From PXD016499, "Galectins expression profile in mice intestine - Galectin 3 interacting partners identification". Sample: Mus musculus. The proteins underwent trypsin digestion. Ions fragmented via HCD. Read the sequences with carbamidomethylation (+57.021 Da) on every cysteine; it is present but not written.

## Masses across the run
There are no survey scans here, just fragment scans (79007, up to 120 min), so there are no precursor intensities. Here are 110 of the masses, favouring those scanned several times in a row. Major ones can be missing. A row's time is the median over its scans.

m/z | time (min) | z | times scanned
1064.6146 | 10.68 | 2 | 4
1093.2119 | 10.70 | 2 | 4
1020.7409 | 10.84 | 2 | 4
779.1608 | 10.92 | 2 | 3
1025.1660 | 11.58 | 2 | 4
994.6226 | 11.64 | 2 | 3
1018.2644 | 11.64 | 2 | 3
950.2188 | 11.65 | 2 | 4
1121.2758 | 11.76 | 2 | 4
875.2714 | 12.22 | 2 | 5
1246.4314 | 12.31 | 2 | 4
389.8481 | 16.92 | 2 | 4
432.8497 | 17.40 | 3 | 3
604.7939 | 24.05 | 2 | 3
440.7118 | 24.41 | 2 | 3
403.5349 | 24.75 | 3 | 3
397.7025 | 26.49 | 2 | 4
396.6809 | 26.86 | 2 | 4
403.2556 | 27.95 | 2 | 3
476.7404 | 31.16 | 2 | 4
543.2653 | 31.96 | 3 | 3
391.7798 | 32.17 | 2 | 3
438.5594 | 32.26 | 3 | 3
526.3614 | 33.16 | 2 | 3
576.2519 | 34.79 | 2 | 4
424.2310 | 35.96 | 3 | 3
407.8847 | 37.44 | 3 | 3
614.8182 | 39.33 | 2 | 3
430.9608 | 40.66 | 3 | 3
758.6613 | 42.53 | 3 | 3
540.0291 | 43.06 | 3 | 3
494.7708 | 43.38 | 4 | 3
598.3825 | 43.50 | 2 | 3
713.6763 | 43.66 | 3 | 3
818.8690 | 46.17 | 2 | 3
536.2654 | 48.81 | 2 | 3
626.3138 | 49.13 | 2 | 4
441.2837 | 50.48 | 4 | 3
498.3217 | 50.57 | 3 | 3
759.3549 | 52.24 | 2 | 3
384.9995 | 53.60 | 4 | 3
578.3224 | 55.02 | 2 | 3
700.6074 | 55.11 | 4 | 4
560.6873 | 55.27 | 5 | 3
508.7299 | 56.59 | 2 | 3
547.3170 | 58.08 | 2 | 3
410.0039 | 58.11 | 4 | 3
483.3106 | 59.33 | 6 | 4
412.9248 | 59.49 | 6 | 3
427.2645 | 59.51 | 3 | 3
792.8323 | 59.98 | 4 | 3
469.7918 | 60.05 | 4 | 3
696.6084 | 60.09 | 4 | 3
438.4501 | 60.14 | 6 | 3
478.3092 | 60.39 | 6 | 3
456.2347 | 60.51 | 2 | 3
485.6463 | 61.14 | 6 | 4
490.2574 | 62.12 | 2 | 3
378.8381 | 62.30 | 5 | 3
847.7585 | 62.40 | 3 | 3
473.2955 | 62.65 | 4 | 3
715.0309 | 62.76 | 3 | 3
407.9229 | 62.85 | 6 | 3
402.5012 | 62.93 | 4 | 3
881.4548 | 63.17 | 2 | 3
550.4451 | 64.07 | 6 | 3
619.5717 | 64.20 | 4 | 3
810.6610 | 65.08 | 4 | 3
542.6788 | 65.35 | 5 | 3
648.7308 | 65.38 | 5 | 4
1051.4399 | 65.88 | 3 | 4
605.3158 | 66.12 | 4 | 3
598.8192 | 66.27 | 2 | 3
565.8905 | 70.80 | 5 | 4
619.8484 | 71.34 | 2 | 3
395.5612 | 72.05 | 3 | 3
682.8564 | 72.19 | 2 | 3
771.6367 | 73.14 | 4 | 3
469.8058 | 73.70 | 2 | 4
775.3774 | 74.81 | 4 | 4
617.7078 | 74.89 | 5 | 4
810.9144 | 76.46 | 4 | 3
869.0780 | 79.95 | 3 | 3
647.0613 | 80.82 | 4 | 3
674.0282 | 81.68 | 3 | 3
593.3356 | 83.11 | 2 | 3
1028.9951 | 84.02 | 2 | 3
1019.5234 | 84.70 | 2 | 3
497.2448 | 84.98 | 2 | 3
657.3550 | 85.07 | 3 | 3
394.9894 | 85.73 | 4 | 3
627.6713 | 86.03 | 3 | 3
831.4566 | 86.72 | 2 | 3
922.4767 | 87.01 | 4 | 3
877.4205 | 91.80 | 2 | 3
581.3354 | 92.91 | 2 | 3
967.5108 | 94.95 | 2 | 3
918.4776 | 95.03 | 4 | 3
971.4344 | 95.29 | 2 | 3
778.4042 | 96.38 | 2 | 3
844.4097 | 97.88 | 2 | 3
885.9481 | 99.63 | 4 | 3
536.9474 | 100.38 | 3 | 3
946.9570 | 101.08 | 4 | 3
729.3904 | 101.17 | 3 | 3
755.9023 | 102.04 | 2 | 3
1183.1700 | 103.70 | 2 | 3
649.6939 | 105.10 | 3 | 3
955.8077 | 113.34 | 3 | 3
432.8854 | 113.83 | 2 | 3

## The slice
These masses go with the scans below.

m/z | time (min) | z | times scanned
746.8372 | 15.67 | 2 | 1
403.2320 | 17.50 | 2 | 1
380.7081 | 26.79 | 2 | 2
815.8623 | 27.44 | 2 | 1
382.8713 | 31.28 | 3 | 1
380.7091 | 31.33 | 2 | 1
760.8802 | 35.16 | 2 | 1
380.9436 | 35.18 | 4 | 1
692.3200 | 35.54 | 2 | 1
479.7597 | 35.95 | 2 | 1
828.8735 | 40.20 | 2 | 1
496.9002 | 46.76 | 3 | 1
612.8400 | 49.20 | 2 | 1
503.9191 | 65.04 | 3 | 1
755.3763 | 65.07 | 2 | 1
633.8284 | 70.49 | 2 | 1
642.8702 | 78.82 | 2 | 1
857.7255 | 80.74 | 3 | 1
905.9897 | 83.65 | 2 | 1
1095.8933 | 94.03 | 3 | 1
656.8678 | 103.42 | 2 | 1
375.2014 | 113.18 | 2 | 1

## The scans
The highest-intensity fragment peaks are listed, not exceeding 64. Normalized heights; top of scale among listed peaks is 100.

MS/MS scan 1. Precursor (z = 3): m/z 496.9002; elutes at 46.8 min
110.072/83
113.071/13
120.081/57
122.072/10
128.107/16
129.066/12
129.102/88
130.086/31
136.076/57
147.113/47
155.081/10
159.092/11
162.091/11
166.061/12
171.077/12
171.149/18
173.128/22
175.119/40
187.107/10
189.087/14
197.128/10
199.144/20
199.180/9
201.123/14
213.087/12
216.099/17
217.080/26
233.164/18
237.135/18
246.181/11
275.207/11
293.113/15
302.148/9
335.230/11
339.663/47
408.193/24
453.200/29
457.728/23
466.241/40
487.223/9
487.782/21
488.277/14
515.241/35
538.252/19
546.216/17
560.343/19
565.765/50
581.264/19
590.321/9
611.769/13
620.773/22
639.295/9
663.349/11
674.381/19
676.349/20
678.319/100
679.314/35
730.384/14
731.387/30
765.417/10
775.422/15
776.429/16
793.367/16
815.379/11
Candidate: none found

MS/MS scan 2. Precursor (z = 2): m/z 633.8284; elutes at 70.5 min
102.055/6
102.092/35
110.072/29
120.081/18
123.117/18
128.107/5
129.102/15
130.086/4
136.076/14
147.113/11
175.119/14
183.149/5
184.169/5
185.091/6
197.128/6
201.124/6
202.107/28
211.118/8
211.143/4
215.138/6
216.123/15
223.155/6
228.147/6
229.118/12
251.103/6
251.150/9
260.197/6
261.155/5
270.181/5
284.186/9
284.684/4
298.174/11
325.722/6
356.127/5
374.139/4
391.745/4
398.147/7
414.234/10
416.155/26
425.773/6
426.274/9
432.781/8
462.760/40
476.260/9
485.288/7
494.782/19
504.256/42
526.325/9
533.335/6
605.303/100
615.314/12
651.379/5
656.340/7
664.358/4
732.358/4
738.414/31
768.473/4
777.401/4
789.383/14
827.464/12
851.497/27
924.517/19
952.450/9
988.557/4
Candidate: DYHLSYLSLR
Conf.: 99%
Peaks accounted for:
110.07 → imm(H)
136.08 → imm(Y)
175.12 → y1
251.10 → a2
398.15 → b3-H2O
416.16 → b3
494.78 → y8++
651.38 → y5
738.41 → y6
851.50 → y7
988.56 → y8

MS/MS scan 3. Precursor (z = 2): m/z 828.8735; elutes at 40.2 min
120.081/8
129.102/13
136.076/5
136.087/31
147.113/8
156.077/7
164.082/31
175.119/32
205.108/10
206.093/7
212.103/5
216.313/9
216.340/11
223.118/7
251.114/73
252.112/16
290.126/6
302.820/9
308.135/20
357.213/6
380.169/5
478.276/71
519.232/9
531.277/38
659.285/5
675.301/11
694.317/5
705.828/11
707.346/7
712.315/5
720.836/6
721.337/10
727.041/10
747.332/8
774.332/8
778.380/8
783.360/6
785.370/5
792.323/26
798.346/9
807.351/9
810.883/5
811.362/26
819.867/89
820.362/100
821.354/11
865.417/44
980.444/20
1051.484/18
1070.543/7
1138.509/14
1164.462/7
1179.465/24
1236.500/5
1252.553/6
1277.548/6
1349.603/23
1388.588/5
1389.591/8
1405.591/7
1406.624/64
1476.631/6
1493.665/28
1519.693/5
Candidate: [Delta:H(2)C(2)]-HSGPNSADSANDGFVR
Conf.: 80%
Peaks accounted for:
120.08 → imm(F)
136.09 → a1
164.08 → b1
175.12 → y1
212.10 → internal PN
223.12 → a2
251.11 → b2
290.13 → b3-H2O
308.14 → b3
478.28 → y4
519.23 → b5
659.29 → b7-H2O
675.30 → y13++
707.35 → y6
747.33 → y15++
778.38 → y7
792.32 → b8
819.87 → prec-H2O++
820.36 → prec-NH3++
865.42 → y8
980.44 → y9
1051.48 → y10
1138.51 → y11
1179.47 → b12
1236.50 → b13
1252.55 → y12
1349.60 → y13
1389.59 → y14-NH3
1406.62 → y14
1476.63 → y15-NH3
1493.67 → y15

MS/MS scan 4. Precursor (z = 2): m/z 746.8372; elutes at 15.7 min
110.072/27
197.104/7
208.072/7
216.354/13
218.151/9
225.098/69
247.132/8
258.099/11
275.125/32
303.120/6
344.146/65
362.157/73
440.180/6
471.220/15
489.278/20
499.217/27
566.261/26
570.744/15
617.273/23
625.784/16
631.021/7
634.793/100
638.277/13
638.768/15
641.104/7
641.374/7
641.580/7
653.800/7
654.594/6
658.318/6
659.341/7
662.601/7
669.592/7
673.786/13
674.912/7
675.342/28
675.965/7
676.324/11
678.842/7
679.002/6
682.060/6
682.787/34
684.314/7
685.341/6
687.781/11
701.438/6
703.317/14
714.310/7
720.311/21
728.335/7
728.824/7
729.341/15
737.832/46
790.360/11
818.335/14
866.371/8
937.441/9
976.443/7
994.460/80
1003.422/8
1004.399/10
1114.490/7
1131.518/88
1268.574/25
Candidate: SHHHGFDADRDAK
Conf.: 99%
Peaks accounted for:
110.07 → imm(H)
197.10 → a2
218.15 → y2
225.10 → b2
247.13 → internal HH-CO
275.13 → internal HH
344.15 → b3-H2O
362.16 → b3
471.22 → a4
489.28 → y4
499.22 → b4
566.26 → y10++
625.78 → y11-H2O++
634.79 → y11++
658.32 → y6-NH3
673.79 → b12++
675.34 → y6
737.83 → prec-H2O++
818.34 → b7
937.44 → y8
976.44 → y9-H2O
994.46 → y9
1004.40 → b9
1114.49 → y10-NH3
1131.52 → y10
1268.57 → y11

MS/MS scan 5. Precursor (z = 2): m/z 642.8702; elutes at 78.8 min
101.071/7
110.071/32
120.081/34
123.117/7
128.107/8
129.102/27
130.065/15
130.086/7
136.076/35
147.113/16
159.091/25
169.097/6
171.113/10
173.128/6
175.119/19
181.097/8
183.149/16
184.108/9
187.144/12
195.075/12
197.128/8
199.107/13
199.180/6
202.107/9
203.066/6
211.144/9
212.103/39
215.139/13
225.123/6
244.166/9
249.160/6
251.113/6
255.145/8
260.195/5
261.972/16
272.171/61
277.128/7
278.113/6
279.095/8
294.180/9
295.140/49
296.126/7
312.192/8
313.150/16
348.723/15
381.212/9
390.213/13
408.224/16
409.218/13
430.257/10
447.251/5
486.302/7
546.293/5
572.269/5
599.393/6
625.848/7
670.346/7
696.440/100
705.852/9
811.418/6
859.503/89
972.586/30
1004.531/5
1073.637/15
Candidate: NPTIYPLTLPR
Conf.: 99%
Peaks accounted for:
136.08 → imm(Y)
171.11 → internal PT-CO
175.12 → y1
181.10 → internal PT-H2O
183.15 → internal PL-CO
184.11 → a2
187.14 → internal TI-CO
195.08 → b2-NH3
197.13 → internal TI-H2O
199.11 → internal PT
211.14 → internal PL
212.10 → b2
215.14 → internal TI
255.15 → y2-NH3
272.17 → y2
294.18 → internal PTI-H2O
295.14 → b3-H2O
296.13 → b3-NH3
312.19 → internal PTI
313.15 → b3
348.72 → y6++
408.22 → b4-H2O
430.26 → y7++
486.30 → y4
572.27 → b5-NH3
696.44 → y6
859.50 → y7
972.59 → y8
1073.64 → y9

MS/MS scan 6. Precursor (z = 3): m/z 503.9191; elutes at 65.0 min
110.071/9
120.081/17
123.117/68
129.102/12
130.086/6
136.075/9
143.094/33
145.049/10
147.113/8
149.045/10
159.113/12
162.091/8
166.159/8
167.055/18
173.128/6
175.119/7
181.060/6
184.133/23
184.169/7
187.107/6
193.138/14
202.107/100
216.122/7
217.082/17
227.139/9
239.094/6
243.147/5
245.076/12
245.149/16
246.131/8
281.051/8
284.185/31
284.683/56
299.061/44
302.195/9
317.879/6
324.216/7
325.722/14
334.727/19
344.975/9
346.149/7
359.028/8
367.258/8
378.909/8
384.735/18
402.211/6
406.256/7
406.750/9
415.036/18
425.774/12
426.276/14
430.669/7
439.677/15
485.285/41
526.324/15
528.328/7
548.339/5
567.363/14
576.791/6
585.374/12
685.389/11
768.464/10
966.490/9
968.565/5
Candidate: DEISVDSLDFNKK
Conf.: 90%
Peaks accounted for:
120.08 → imm(F)
129.10 → y1-H2O
130.09 → y1-NH3
147.11 → y1
217.08 → a2
245.08 → b2
576.79 → y10++
966.49 → y8

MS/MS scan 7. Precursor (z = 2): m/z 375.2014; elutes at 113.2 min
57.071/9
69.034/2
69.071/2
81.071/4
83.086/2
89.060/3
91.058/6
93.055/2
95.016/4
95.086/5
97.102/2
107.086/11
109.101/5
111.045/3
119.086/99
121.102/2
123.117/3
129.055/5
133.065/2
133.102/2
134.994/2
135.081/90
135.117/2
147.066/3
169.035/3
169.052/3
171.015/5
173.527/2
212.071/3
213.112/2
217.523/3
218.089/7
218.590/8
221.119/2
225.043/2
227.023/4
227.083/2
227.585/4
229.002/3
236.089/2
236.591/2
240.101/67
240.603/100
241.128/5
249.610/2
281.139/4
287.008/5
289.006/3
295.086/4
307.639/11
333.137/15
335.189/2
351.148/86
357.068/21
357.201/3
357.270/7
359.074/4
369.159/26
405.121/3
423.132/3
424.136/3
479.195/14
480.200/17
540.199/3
Candidate: unknown

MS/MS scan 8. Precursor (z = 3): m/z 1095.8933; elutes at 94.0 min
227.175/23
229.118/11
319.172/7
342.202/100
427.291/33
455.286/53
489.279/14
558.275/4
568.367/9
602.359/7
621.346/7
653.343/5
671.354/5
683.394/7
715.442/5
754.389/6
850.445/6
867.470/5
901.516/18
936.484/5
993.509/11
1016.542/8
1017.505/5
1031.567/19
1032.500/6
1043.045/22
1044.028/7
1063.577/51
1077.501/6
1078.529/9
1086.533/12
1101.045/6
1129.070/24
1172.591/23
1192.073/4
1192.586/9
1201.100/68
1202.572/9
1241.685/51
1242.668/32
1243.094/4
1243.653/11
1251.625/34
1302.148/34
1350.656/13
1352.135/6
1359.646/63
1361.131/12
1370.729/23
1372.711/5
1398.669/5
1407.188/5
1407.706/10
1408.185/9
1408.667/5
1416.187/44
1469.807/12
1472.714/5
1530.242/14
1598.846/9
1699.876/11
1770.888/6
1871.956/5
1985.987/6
Candidate: IIDIIDTTGSGDVNTATEVEPKDGEIIGLSGR
Conf.: 99%
Peaks accounted for:
227.18 → b2
229.12 → internal ID
319.17 → y3
342.20 → b3
427.29 → a4
455.29 → b4
489.28 → y5
568.37 → b5
602.36 → y6
621.35 → y12++
683.39 → b6
715.44 → y7
850.45 → y16++
867.47 → b8-H2O
901.52 → y9
936.48 → y18++
993.51 → y19++
1016.54 → y10
1043.05 → y20++
1129.07 → y22++
1172.59 → y23++
1192.07 → y24-H2O++
1192.59 → y24-NH3++
1201.10 → y24++
1241.69 → y12
1243.09 → y25-NH3++
1251.63 → y25++
1302.15 → y26++
1350.66 → y27-H2O++
1359.65 → y27++
1370.73 → y13
1407.19 → y28-H2O++
1407.71 → y28-NH3++
1416.19 → y28++
1469.81 → y14
1472.71 → y29++
1530.24 → y30++
1598.85 → y15
1699.88 → y16
1770.89 → y17
1871.96 → y18
1985.99 → y19

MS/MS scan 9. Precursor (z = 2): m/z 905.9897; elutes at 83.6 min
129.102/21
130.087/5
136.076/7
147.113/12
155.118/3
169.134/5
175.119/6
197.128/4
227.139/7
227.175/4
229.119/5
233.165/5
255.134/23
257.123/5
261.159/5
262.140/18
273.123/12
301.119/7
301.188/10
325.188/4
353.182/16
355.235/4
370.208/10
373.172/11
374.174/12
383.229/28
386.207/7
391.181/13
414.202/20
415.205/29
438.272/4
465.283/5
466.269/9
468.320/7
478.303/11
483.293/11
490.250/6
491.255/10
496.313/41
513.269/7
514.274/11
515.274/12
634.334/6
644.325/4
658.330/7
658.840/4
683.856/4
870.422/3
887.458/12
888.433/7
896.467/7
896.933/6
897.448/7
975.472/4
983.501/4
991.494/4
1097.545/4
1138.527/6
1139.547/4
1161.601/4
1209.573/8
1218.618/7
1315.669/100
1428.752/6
Candidate: [Delta:H(2)C(2)]-VEKIPGGIIEDSCVLR
Conf.: 85%
Peaks accounted for:
175.12 → y1
227.14 → a2
255.13 → b2
325.19 → internal IPGG
355.24 → a3
383.23 → b3
438.27 → internal PGGII
468.32 → a4
478.30 → b4-H2O
496.31 → b4
634.33 → y5
991.49 → y8
1161.60 → y10
1218.62 → y11
1315.67 → y12
1428.75 → y13

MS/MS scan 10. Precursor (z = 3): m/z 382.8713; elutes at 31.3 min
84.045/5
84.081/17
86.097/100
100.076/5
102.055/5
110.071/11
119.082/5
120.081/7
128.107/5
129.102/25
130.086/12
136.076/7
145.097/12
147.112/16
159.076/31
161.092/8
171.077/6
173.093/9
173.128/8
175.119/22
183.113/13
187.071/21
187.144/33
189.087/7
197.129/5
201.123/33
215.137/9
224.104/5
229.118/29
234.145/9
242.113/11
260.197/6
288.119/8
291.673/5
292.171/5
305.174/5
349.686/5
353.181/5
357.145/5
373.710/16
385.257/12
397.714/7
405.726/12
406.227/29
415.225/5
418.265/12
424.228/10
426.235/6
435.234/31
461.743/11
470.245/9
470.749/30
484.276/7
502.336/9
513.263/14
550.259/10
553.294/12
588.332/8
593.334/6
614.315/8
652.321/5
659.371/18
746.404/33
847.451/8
Candidate: [Acetyl]-IDGLEKTNSK
Conf.: 25%
Next best: IDGLEK[Acetyl]TNSK (confidence 15%)
Same sequence; the site is what is uncertain.
Peaks accounted for under the best match:
84.05 → imm(E-H2O)
84.08 → imm(K-NH3)
86.10 → imm(L/I)
102.06 → imm(E)
128.11 → a1
129.10 → y1-H2O
130.09 → y1-NH3
147.11 → y1
234.15 → y2
349.69 → b6++

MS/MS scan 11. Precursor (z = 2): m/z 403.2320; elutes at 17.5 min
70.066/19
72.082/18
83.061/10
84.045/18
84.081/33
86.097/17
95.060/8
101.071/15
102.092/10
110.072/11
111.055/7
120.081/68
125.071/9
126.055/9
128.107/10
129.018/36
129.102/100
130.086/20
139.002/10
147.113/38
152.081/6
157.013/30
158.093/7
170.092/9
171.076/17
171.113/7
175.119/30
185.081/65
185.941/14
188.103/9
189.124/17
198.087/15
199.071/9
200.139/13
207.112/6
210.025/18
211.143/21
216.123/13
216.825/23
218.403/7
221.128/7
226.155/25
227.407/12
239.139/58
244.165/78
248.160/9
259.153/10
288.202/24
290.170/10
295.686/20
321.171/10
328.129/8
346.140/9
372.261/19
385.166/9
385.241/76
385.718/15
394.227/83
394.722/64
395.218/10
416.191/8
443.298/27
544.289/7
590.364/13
Candidate: QSFAKPK
Conf.: 99%
Peaks accounted for:
70.07 → imm(P)
84.05 → imm(Q-NH3)
84.08 → imm(K-NH3)
101.07 → a1
120.08 → imm(F)
129.10 → y1-H2O
130.09 → y1-NH3
147.11 → y1
188.10 → a2
198.09 → b2-H2O
199.07 → b2-NH3
226.16 → y2-H2O
244.17 → y2
295.69 → y5++
321.17 → b6-H2O++
346.14 → b3-NH3
372.26 → y3
394.23 → prec-H2O++
394.72 → prec-NH3++
416.19 → b4-H2O
443.30 → y4
544.29 → b5-H2O
590.36 → y5

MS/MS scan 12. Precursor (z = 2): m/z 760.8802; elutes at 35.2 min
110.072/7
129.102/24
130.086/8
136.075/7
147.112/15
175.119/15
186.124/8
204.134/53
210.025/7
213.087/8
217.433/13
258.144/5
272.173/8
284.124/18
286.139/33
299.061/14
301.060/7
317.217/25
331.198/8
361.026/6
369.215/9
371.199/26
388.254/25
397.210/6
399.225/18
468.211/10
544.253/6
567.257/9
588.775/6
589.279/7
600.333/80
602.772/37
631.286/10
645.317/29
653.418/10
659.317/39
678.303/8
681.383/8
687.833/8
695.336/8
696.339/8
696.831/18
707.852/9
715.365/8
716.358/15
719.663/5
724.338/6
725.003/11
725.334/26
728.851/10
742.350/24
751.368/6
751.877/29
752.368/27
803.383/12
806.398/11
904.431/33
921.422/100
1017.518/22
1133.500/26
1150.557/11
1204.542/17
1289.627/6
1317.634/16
Candidate: RVDFCKDPDAIGK
Conf.: 99%
Peaks accounted for:
129.10 → y1-H2O
130.09 → y1-NH3
147.11 → y1
186.12 → y2-H2O
204.13 → y2
213.09 → internal DP
284.12 → internal PDA
317.22 → y3
371.20 → b3
388.25 → y4
397.21 → internal PDAI
567.26 → b9++
600.33 → y6
602.77 → b10++
659.32 → b11++
678.30 → b5
687.83 → b12++
715.37 → y7
751.88 → prec-H2O++
752.37 → prec-NH3++
806.40 → b6
921.42 → b7
1133.50 → b9
1150.56 → y10
1204.54 → b10
1289.63 → a11
1317.63 → b11

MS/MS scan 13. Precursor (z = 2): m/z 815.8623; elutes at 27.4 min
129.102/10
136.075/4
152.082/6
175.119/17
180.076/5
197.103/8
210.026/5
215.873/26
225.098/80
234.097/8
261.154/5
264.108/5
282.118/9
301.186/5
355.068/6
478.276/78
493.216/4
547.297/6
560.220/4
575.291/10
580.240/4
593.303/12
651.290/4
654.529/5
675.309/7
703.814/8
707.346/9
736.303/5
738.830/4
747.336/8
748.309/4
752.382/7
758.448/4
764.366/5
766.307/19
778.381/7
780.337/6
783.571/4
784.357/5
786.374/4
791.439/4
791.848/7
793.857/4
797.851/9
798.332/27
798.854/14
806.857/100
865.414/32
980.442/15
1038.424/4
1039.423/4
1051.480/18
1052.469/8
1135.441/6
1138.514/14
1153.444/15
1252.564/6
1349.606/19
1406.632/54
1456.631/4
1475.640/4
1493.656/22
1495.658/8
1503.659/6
Candidate: HSGPNSADSANDGFVR
Conf.: 99%
Peaks accounted for:
175.12 → y1
197.10 → a2
225.10 → b2
264.11 → b3-H2O
282.12 → b3
478.28 → y4
493.22 → b5
575.29 → y5-H2O
580.24 → b6
593.30 → y5
651.29 → b7
675.31 → y13++
703.81 → y14++
707.35 → y6
738.83 → y15-NH3++
747.34 → y15++
748.31 → b8-H2O
766.31 → b8
778.38 → y7
806.86 → prec-H2O++
865.41 → y8
980.44 → y9
1038.42 → b11
1039.42 → b11 isotope
1051.48 → y10
1135.44 → b12-H2O
1138.51 → y11
1153.44 → b12
1252.56 → y12
1349.61 → y13
1406.63 → y14
1456.63 → b15
1475.64 → y15-H2O
1493.66 → y15

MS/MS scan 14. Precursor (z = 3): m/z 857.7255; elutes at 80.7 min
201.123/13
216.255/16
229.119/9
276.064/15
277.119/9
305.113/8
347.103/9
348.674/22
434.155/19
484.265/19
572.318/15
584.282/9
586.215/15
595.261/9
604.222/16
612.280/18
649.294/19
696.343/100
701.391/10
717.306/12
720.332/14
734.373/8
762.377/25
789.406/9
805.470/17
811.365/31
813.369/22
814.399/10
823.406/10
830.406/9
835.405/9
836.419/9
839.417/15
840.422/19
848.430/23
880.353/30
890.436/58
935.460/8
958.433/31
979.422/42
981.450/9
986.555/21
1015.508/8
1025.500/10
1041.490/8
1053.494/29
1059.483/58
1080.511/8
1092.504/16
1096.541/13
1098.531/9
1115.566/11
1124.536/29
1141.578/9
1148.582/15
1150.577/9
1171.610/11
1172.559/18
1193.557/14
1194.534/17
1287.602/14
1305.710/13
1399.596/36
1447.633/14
Candidate: TRDEFLQYACDITFDPDTAHR
Conf.: 99%
Peaks accounted for:
201.12 → internal DI-CO
229.12 → internal DI
276.06 → internal CD
277.12 → internal EF
347.10 → internal ACD
348.67 → y6++
484.27 → y4
649.29 → b5
696.34 → y6
762.38 → b6
811.37 → y7
890.44 → b7
958.43 → y8
1025.50 → a8
1053.49 → b8
1059.48 → y9
1096.54 → a9
1124.54 → b9
1172.56 → y10
1287.60 → y11
1399.60 → b11
1447.63 → y12

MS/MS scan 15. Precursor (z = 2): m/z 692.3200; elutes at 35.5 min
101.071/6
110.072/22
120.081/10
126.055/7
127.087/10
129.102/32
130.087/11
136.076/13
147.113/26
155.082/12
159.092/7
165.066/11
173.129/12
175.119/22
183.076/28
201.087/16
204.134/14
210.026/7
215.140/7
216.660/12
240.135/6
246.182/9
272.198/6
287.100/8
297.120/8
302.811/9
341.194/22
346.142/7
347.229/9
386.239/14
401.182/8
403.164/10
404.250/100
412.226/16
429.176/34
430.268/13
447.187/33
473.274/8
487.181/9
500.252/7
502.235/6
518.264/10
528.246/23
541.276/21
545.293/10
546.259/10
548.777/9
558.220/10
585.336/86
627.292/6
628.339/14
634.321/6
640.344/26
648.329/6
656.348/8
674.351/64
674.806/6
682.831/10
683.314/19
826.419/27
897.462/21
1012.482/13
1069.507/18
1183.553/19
Candidate: [Acetyl]-ASNGDAWVEAHGK
Conf.: 85%
Peaks accounted for:
110.07 → imm(H)
129.10 → y1-H2O
130.09 → y1-NH3
147.11 → y1
159.09 → imm(W)
183.08 → b2-H2O
201.09 → b2
204.13 → y2
287.10 → internal NGD
297.12 → b3-H2O
341.19 → y3
412.23 → y4
487.18 → b5
541.28 → y5
558.22 → b6
627.29 → y12-NH3++
640.34 → y6
683.31 → prec-H2O++
826.42 → y7
897.46 → y8
1012.48 → y9
1069.51 → y10
1183.55 → y11

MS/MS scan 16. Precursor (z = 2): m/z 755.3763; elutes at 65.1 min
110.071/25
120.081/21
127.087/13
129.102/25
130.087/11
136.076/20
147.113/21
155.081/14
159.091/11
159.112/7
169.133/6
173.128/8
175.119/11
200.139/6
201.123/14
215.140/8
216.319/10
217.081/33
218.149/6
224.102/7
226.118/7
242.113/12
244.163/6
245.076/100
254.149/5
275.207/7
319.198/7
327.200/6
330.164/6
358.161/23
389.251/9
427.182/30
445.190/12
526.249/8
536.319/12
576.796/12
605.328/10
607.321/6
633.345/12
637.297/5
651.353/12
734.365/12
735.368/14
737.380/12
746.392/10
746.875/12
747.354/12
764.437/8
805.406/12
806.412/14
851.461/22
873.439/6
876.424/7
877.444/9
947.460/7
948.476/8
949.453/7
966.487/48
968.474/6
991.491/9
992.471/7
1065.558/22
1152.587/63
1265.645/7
Same neutral mass as scan 6, at another charge and at about the same time. The peaks in common include that scan's b2, y1, y8 and y10++.
Candidate: DEISVDSLDFNKK
Conf.: 99%
Peaks accounted for:
120.08 → imm(F)
129.10 → y1-H2O
130.09 → y1-NH3
147.11 → y1
173.13 → internal IS-CO
201.12 → internal IS
217.08 → a2
245.08 → b2
275.21 → y2
330.16 → a3
358.16 → b3
389.25 → y3
427.18 → b4-H2O
445.19 → b4
526.25 → b5-H2O
536.32 → y4
576.80 → y10++
633.35 → y11++
651.35 → y5
764.44 → y6
851.46 → y7
948.48 → y8-H2O
949.45 → y8-NH3
966.49 → y8
1065.56 → y9
1152.59 → y10
Likely interfering peptide: GPSIWDHYSNLNAAESQATAK (3+), giving b2 155.08, y2 218.15, b3 242.11, y3 319.20, y6 605.33, y7 734.37, y8 805.41

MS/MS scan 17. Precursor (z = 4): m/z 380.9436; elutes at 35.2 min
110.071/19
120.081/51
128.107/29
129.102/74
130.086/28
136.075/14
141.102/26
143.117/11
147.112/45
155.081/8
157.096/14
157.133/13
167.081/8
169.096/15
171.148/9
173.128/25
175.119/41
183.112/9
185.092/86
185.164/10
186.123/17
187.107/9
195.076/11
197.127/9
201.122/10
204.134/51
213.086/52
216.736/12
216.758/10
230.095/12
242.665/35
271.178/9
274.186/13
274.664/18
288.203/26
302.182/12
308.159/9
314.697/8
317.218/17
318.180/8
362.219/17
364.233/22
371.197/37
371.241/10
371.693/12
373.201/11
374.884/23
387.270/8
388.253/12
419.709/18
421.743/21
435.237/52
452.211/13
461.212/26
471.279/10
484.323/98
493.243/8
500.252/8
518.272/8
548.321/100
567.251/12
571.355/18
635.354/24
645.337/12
Same neutral mass as scan 12, in a different charge state and at about the same time. Recurring here: that scan's b3, b9++, y1, y2, y3 and y4.
Candidate: RVDFCKDPDAIGK
Conf.: 99%
Peaks accounted for:
120.08 → b2-NH3++
129.10 → y1-H2O
130.09 → y1-NH3
147.11 → y1
186.12 → y2-H2O
187.11 → y2-NH3
204.13 → y2
317.22 → y3
371.20 → b3
388.25 → y4
452.21 → b7-H2O++
461.21 → b7++
493.24 → y9-H2O++
500.25 → b4-H2O
518.27 → b4
567.25 → b9++

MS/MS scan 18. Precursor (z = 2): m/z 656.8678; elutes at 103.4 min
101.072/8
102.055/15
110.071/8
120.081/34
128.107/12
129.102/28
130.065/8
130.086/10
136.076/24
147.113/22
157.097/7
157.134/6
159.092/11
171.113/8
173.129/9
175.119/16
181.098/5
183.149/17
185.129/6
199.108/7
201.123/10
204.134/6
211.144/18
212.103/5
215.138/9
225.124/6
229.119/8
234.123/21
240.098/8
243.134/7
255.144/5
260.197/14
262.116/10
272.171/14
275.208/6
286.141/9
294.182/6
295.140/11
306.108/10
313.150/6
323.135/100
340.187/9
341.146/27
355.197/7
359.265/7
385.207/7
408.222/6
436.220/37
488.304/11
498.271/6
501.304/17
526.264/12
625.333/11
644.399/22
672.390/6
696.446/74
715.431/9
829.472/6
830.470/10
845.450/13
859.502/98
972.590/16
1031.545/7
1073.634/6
Compared with scan 5, the neutral mass is about 28.00 Da heavier. Shared peaks include that scan's y1, y2, y6, y7, y8 and y9. Shifted by that mass: scan 5's b2 to 240.10, b3 to 341.15.
Candidate: [Formyl]-NPTIYPLTLPR
Conf.: 90%
Peaks accounted for:
136.08 → imm(Y)
171.11 → internal PT-CO
175.12 → y1
181.10 → internal PT-H2O
183.15 → internal PL-CO
199.11 → internal PT
211.14 → internal PL
212.10 → a2
215.14 → internal TI
240.10 → b2
255.14 → y2-NH3
272.17 → y2
313.15 → a3
323.14 → b3-H2O
341.15 → b3
436.22 → b4-H2O
696.45 → y6
859.50 → y7
972.59 → y8
1073.63 → y9

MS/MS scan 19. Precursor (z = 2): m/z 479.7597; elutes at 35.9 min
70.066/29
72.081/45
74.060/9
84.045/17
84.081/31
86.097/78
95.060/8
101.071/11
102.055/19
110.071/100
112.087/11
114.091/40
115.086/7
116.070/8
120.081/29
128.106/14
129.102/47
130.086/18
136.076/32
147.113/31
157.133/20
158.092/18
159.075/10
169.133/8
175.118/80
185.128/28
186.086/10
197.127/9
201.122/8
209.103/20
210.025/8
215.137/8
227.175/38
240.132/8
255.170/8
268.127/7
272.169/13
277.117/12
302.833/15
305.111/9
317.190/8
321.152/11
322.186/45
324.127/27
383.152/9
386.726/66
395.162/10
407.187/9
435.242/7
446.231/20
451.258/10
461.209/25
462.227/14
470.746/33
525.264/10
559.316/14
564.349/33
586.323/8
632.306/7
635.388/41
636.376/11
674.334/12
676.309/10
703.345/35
Candidate: DAHALIYR
Conf.: 99%
Peaks accounted for:
86.10 → imm(L/I)
110.07 → imm(H)
112.09 → imm(R-NH3)
136.08 → imm(Y)
158.09 → y1-NH3
159.08 → a2
175.12 → y1
321.15 → y2-NH3
322.19 → internal HAL
324.13 → b3
386.73 → y6++
395.16 → b4
451.26 → y3
470.75 → prec-H2O++
564.35 → y4
635.39 → y5

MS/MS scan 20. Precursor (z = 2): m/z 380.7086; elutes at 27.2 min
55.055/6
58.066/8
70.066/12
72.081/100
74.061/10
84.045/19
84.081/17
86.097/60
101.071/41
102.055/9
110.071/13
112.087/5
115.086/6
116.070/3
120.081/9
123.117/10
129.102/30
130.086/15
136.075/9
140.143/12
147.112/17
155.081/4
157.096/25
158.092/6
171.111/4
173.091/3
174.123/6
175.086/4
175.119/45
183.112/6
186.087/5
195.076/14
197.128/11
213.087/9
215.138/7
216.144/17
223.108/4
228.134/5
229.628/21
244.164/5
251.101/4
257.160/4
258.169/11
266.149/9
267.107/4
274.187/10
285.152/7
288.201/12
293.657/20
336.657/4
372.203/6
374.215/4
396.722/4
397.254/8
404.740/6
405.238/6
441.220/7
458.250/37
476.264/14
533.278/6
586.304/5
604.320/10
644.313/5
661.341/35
Candidate: NLGAVMR
Conf.: 45%
Peaks accounted for:
72.08 → imm(V)
86.10 → imm(L/I)
112.09 → imm(R-NH3)
158.09 → y1-NH3
175.12 → y1
228.13 → b2
257.16 → a3
285.15 → b3
372.20 → prec-NH3++
458.25 → y4-H2O
476.26 → y4
533.28 → y5
586.30 → b6

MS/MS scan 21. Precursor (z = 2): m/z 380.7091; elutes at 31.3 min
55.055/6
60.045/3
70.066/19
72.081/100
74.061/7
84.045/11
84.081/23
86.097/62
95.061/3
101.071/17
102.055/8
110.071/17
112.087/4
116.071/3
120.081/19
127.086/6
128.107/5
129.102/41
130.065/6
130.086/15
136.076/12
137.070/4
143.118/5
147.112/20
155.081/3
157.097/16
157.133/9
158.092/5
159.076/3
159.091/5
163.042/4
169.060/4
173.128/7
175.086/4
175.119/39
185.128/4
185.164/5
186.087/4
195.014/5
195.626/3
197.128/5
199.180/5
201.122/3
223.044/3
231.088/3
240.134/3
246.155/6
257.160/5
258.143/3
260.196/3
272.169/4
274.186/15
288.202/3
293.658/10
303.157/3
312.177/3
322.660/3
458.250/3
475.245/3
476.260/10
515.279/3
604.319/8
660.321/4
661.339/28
Candidate: unidentified

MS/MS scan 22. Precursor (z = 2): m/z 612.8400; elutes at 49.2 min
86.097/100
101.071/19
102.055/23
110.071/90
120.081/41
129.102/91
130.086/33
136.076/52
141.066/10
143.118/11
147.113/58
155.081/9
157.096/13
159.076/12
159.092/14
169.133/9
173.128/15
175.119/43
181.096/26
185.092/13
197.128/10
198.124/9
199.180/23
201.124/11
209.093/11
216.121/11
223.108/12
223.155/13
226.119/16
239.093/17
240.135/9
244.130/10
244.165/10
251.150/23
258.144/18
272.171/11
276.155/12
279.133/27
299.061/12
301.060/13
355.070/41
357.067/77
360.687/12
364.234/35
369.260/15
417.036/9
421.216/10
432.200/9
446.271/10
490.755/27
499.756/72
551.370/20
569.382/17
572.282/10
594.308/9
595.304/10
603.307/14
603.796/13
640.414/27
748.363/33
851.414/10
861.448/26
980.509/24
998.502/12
Candidate: LIHLASQWEK
Conf.: 99%
Peaks accounted for:
86.10 → imm(L/I)
101.07 → imm(Q)
102.06 → imm(E)
110.07 → imm(H)
129.10 → y1-H2O
130.09 → y1-NH3
147.11 → y1
159.09 → imm(W)
199.18 → a2
258.14 → y2-H2O
276.16 → y2
364.23 → b3
490.76 → y8-H2O++
499.76 → y8++
572.28 → y4-H2O
748.36 → y6
861.45 → y7
998.50 → y8

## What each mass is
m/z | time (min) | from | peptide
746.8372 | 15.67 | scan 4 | SHHHGFDADRDAK
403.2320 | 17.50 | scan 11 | QSFAKPK
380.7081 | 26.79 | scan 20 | NLGAVMR (only a guess)
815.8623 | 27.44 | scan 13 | HSGPNSADSANDGFVR
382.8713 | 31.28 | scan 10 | [Acetyl]-IDGLEKTNSK (only a guess)
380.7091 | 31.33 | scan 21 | unassigned
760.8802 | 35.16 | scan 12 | RVDFCKDPDAIGK
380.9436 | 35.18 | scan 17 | RVDFCKDPDAIGK
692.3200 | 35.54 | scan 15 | [Acetyl]-ASNGDAWVEAHGK
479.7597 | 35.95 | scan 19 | DAHALIYR
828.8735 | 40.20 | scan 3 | [Delta:H(2)C(2)]-HSGPNSADSANDGFVR (uncertain)
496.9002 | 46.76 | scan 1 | unassigned
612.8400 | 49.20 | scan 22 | LIHLASQWEK
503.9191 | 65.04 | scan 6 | DEISVDSLDFNKK
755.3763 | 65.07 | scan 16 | DEISVDSLDFNKK
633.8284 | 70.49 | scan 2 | DYHLSYLSLR
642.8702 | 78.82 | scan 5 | NPTIYPLTLPR
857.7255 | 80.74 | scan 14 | TRDEFLQYACDITFDPDTAHR
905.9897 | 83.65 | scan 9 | [Delta:H(2)C(2)]-VEKIPGGIIEDSCVLR
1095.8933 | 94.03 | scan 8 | IIDIIDTTGSGDVNTATEVEPKDGEIIGLSGR
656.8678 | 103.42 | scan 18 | [Formyl]-NPTIYPLTLPR
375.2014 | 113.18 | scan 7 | unassigned